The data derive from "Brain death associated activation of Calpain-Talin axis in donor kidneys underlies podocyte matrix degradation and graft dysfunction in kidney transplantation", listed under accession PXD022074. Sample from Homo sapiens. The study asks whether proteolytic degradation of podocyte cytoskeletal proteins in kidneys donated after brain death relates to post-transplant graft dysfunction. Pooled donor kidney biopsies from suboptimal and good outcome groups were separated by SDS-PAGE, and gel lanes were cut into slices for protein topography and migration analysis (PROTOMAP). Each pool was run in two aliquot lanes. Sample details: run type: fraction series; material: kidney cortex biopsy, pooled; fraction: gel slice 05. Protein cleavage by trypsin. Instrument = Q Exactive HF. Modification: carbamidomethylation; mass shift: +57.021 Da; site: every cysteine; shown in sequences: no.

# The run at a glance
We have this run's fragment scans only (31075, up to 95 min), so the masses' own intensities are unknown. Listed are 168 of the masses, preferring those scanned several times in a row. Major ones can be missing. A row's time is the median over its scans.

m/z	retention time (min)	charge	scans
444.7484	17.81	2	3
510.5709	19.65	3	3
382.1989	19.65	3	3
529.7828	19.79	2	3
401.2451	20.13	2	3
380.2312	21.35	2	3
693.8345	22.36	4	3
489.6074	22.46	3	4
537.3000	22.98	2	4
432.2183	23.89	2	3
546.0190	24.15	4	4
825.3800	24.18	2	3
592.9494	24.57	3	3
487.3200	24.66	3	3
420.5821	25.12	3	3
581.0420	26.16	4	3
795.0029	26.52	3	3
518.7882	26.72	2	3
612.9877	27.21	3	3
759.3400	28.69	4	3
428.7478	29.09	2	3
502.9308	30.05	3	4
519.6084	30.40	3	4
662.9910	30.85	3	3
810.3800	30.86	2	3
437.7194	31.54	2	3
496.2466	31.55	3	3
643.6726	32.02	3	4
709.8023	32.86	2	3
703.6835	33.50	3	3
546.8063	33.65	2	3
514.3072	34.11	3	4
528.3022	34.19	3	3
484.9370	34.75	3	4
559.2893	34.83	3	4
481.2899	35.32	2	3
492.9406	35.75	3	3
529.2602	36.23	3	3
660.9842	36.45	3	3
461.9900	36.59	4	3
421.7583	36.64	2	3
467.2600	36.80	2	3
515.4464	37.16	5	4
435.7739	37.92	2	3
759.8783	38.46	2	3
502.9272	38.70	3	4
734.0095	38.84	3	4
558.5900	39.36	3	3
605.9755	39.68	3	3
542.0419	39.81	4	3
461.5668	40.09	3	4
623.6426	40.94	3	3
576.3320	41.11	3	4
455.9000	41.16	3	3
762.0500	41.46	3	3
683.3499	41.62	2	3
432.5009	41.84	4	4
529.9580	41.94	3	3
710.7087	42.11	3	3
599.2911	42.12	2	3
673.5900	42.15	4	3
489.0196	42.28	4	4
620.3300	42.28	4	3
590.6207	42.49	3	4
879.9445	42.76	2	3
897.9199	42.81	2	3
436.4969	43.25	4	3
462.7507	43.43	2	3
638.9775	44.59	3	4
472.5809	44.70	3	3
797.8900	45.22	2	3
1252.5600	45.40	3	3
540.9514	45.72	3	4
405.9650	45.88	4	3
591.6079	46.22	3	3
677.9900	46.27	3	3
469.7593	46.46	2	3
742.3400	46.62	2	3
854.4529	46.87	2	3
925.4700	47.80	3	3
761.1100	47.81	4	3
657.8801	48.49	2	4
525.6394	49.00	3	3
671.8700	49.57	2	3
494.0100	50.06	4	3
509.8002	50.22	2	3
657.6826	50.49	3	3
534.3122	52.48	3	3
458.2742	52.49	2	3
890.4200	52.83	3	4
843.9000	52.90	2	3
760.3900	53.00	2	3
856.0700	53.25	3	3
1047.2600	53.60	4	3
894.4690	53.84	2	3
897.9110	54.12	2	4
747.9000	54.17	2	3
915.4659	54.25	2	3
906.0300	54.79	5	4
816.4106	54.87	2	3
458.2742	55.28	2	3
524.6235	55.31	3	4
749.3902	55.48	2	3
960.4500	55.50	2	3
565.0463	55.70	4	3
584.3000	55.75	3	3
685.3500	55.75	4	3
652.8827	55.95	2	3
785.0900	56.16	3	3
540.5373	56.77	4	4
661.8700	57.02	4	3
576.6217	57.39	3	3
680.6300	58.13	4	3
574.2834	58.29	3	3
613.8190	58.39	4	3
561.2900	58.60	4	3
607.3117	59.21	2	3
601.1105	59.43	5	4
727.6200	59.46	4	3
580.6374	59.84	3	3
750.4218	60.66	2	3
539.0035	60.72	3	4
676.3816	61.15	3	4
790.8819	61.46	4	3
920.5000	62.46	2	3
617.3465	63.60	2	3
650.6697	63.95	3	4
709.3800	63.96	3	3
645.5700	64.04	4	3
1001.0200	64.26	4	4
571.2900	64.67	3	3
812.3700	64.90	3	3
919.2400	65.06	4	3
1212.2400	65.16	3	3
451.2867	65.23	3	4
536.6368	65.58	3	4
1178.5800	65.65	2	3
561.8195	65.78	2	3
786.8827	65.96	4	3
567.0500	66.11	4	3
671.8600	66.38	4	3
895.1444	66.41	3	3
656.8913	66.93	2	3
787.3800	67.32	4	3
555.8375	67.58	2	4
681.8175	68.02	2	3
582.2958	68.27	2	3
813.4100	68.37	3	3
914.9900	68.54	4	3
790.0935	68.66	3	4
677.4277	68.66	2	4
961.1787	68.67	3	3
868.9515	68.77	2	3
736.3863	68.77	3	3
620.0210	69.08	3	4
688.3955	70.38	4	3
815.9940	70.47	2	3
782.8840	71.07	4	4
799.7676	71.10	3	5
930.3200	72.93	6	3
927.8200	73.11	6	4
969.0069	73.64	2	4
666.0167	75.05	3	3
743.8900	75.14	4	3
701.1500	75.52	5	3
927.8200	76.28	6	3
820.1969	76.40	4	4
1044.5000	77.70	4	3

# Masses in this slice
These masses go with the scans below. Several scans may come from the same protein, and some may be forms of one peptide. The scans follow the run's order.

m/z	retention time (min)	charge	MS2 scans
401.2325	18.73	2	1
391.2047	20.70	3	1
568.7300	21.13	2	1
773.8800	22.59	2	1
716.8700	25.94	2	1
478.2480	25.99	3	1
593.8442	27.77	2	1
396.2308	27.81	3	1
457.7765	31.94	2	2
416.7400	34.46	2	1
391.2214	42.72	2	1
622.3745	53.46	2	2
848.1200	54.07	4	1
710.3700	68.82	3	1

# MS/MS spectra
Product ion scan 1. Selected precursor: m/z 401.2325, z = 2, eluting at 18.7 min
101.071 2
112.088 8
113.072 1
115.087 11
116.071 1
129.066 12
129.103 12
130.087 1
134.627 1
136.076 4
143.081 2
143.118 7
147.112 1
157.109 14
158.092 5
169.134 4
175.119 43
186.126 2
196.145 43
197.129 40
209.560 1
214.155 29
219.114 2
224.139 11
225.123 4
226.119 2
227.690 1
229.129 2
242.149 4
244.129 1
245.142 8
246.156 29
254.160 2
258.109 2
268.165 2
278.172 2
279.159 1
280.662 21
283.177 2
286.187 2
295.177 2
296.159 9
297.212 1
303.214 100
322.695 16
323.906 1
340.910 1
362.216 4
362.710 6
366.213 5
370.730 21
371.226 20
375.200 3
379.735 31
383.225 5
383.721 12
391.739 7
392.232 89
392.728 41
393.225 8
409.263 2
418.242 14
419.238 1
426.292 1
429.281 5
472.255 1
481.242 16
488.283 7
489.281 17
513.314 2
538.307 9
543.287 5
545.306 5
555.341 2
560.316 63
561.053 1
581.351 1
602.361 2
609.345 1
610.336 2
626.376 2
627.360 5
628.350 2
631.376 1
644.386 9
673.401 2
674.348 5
Proposed peptides:
1. QIAADRK - 65%
2. QIADARK - 10%
These differ by one swap of neighbours.
Fragment annotation for the leading candidate: 101.071 a1 | 112.088 immonium R-NH3 | 115.087 internal-AA-CO | 129.103 y1-H2O | 130.087 y1-NH3 | 143.081 internal-AA | 147.112 y1 | 214.155 a2 | 224.139 b2-H2O | 225.123 b2-NH3 | 242.149 b2 | 245.142 y4++ | 258.109 internal-AAD | 280.662 y5++ | 286.187 y2-NH3 | 295.177 b3-H2O | 296.159 b3-NH3 | 303.214 y2 | 366.213 b4-H2O | 392.232 precursor-H2O++ | 418.242 y3 | 472.255 y4-NH3 | 481.242 b5-H2O | 489.281 y4 | 543.287 y5-NH3 | 560.316 y5 | 673.401 y6

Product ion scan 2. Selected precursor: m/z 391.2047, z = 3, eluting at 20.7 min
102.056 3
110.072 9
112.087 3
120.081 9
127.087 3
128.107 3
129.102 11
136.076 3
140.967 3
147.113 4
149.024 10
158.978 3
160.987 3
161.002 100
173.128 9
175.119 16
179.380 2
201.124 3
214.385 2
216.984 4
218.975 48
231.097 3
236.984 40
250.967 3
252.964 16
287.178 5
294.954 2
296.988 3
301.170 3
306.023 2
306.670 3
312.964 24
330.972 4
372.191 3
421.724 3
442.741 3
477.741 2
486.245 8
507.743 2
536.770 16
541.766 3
Proposed peptides:
1. VTEVMHSGRR - 99%
Fragment annotation: 102.056 immonium E | 110.072 immonium H | 112.087 immonium R-NH3 | 173.128 a2 | 175.119 y1 | 201.124 b2 | 306.670 y5++ | 372.191 y6++ | 421.724 y7++ | 486.245 y8++ | 536.770 y9++

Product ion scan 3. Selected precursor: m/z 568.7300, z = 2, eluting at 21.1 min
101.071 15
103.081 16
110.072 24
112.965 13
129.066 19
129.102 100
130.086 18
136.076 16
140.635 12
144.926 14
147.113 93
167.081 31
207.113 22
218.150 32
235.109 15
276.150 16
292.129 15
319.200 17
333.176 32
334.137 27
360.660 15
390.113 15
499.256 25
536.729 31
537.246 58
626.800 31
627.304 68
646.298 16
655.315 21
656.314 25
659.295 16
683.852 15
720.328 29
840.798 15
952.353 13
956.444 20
Proposed peptides:
1. [-17.0265]-QMM[+15.9949]TM[+15.9949]HNTK - 65%
2. [-17.0265]-QM[+15.9949]MTM[+15.9949]HNTK - 30%
Positional isomers that this scan does not fully resolve.
Fragment annotation for the leading candidate: 101.071 immonium Q | 110.072 immonium H | 129.102 y1-H2O | 130.086 y1-NH3 | 147.113 y1 | 390.113 b3 | 499.256 y4 | 536.729 precursor-CH4SO++ | 646.298 y5

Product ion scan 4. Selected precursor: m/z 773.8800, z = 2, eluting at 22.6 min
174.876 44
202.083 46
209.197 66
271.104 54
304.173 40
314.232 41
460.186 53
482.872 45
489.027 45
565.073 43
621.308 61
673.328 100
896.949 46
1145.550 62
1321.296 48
Proposed peptides:
1. SNSLDQKTPEANSR - 60%
Fragment annotation: 202.083 b2 | 271.104 b3-H2O | 621.308 y11-NH3++ | 673.328 y6 | 1145.550 y10

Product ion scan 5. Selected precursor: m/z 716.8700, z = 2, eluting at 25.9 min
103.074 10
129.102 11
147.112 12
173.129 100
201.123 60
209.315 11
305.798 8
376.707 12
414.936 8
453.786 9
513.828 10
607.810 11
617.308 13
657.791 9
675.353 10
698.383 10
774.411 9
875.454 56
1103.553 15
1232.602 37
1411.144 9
Proposed peptides:
1. TVEEVTVERNEK - 99%
Fragment annotation: 129.102 y1-H2O | 147.112 y1 | 173.129 a2 | 201.123 b2 | 607.810 y10-H2O++ | 675.353 y5 | 774.411 y6 | 875.454 y7 | 1103.553 y9 | 1232.602 y10

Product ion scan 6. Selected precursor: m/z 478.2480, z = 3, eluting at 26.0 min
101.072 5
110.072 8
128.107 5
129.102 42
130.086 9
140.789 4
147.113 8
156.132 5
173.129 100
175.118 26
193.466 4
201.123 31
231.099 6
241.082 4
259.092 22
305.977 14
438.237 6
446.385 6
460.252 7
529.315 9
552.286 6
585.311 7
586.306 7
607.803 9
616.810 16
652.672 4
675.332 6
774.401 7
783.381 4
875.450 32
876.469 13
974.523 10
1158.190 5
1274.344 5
Same neutral mass as scan 5, at another charge and at about the same time. Shared peaks include scan 5's b2, y1, y6 and y7.
Proposed peptides:
1. TVEEVTVERNEK - 99%
Fragment annotation: 129.102 y1-H2O | 130.086 y1-NH3 | 147.113 y1 | 173.129 a2 | 201.123 b2 | 231.099 internal-EE-CO | 241.082 internal-EE-H2O | 259.092 internal-EE | 438.237 y7++ | 552.286 y9++ | 607.803 y10-H2O++ | 616.810 y10++ | 675.332 y5 | 774.401 y6 | 875.450 y7 | 974.523 y8

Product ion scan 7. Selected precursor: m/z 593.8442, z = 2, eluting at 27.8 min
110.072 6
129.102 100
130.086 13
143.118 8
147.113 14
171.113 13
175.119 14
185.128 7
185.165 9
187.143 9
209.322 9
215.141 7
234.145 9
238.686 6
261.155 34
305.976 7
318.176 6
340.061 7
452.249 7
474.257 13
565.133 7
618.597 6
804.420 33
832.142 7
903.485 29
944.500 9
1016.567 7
Proposed peptides:
1. VAIVSEKGEVR - 90%
Fragment annotation: 143.118 a2 | 171.113 b2 | 175.119 y1 | 452.249 y8++ | 804.420 y7 | 903.485 y8 | 1016.567 y9

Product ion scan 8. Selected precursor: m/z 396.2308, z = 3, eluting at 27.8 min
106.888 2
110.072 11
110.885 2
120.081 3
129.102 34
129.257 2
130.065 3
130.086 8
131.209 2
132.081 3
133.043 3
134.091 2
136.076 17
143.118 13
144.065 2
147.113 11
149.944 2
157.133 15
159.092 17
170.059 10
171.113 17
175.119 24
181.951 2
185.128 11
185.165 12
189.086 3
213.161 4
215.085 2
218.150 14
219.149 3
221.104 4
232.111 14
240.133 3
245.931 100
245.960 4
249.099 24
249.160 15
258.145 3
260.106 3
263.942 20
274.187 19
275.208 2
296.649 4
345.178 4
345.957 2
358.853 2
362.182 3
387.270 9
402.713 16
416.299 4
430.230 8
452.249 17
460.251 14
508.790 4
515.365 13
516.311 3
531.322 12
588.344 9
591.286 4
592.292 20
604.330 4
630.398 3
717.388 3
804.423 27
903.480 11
Same neutral mass as scan 7, in a different charge state and at about the same time. Recurring here: scan 7's b2, y1, y7, y8 and y8++.
Proposed peptides:
1. VAIVSEKGEVR - 99%
Fragment annotation: 143.118 a2 | 171.113 b2 | 175.119 y1 | 274.187 y2 | 345.178 internal-SEK | 402.713 y7++ | 452.249 y8++ | 460.251 y4 | 508.790 y9++ | 588.344 y5 | 717.388 y6 | 804.423 y7 | 903.480 y8

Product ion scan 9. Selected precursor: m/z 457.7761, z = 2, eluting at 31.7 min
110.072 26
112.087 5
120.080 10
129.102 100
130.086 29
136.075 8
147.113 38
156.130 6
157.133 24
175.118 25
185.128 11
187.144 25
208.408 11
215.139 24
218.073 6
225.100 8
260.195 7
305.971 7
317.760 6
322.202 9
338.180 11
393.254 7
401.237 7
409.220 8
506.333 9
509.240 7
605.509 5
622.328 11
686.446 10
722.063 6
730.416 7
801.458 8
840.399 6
Proposed peptides:
1. LASHIFVK - 99%
Fragment annotation: 110.072 immonium H | 120.080 immonium F | 129.102 y1-H2O | 130.086 y1-NH3 | 147.113 y1 | 157.133 a2 | 185.128 b2 | 225.100 internal-SH | 322.202 y5++ | 338.180 internal-SHI | 393.254 y3 | 401.237 y7++ | 409.220 b4 | 506.333 y4 | 730.416 y6 | 801.458 y7

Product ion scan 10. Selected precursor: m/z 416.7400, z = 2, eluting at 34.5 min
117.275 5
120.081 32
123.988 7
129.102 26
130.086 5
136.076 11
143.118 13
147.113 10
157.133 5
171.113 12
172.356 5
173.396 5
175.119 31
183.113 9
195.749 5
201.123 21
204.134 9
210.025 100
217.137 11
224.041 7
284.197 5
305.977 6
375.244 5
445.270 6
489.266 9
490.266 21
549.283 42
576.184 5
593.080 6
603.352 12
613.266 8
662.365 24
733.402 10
Proposed peptides:
1. VAIMVSGR - 95%
Fragment annotation: 143.118 a2 | 171.113 b2 | 175.119 y1 | 284.197 b3 | 549.283 y5 | 662.365 y6 | 733.402 y7

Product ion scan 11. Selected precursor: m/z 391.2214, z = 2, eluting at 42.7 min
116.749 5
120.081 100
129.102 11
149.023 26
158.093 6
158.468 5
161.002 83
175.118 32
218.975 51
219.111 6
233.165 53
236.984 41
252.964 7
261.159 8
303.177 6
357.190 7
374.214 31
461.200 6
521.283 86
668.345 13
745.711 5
Proposed peptides:
1. LFFAGAR - 99%
Fragment annotation: 120.081 immonium F | 158.093 y1-NH3 | 175.118 y1 | 219.111 internal-FA | 233.165 a2 | 261.159 b2 | 303.177 y3 | 357.190 y4-NH3 | 374.214 y4 | 521.283 y5 | 668.345 y6

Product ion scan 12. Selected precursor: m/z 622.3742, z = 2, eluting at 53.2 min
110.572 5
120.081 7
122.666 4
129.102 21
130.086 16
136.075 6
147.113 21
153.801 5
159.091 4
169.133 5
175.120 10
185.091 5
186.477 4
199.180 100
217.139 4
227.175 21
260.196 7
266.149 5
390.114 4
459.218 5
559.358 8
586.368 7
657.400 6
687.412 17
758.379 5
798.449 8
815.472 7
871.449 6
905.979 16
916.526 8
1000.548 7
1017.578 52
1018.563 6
Proposed peptides:
1. LITTQQWLIK - 99%
Fragment annotation: 129.102 y1-H2O | 130.086 y1-NH3 | 147.113 y1 | 159.091 immonium W | 199.180 a2 | 227.175 b2 | 260.196 y2 | 459.218 internal-TTQQ | 559.358 y4 | 687.412 y5 | 798.449 y6-NH3 | 815.472 y6 | 916.526 y7 | 1000.548 y8-NH3 | 1017.578 y8

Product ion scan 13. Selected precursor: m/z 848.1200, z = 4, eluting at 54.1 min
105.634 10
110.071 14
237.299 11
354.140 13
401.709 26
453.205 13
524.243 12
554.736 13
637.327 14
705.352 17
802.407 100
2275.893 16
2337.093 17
Proposed peptides:
1. TDHVALEDEMDADPSFHDSFEQAPPEFQGK - 60%
Fragment annotation: 110.071 immonium H | 354.140 b3 | 401.709 y7++ | 453.205 b4 | 524.243 b5 | 637.327 b6 | 705.352 y6 | 802.407 y7

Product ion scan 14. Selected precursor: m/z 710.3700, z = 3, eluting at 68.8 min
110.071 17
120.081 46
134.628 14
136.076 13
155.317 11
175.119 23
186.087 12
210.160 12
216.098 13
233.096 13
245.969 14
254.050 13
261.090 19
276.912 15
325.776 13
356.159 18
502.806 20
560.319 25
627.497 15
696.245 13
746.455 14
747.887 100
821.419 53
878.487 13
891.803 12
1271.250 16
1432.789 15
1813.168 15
Proposed peptides:
1. EMLLFPYDDFQTAILRR via the M+1 peak - 90%
Fragment annotation: 120.081 immonium F | 136.076 immonium Y | 175.119 y1 | 233.096 a2 | 261.090 b2 | 356.159 b3-H2O | 502.806 y8++ | 560.319 y9++ | 747.887 y12++ | 821.419 y13++

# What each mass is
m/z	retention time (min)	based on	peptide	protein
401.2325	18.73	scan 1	QIAADRK (uncertain)	-
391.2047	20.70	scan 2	VTEVMHSGRR	DOCK9
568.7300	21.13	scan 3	[-17.0265]-QMM[+15.9949]TM[+15.9949]HNTK (site uncertain)	MT-ATP6
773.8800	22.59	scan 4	SNSLDQKTPEANSR (uncertain)	KIF1B, if the peptide is right
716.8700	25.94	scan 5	TVEEVTVERNEK	TJP1
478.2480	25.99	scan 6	TVEEVTVERNEK	TJP1
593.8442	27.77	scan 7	VAIVSEKGEVR	KIF1B
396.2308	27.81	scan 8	VAIVSEKGEVR	KIF1B
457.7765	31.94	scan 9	LASHIFVK	TJP1
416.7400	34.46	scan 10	VAIMVSGR	ABCA8 (or a close relative)
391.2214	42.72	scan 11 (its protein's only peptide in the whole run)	LFFAGAR	SLC7A8 (rests on one peptide)
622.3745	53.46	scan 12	LITTQQWLIK	MT-ATP6
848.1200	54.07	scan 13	TDHVALEDEMDADPSFHDSFEQAPPEFQGK (uncertain)	ABCA8, if the peptide is right
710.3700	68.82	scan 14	EMLLFPYDDFQTAILRR via the M+1 peak	DOCK9

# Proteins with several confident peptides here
- Scans 2 and 14: 2 peptides of Dedicator of cytokinesis protein 9 (DOCK9, Q9BZ29). These scans cover residues 72-88 and 1768-1777 of its 2069 residues.
- Scans 3 and 12: 2 peptides of ATP synthase F(0) complex subunit a (MT-ATP6, P00846). These scans cover residues 42-51 and 56-64 of its 226 residues.
- Scans 5, 6 and 9: 2 peptides of Tight junction protein 1 (TJP1, Q07157). These scans cover residues 202-209 and 366-377 of its 1748 residues.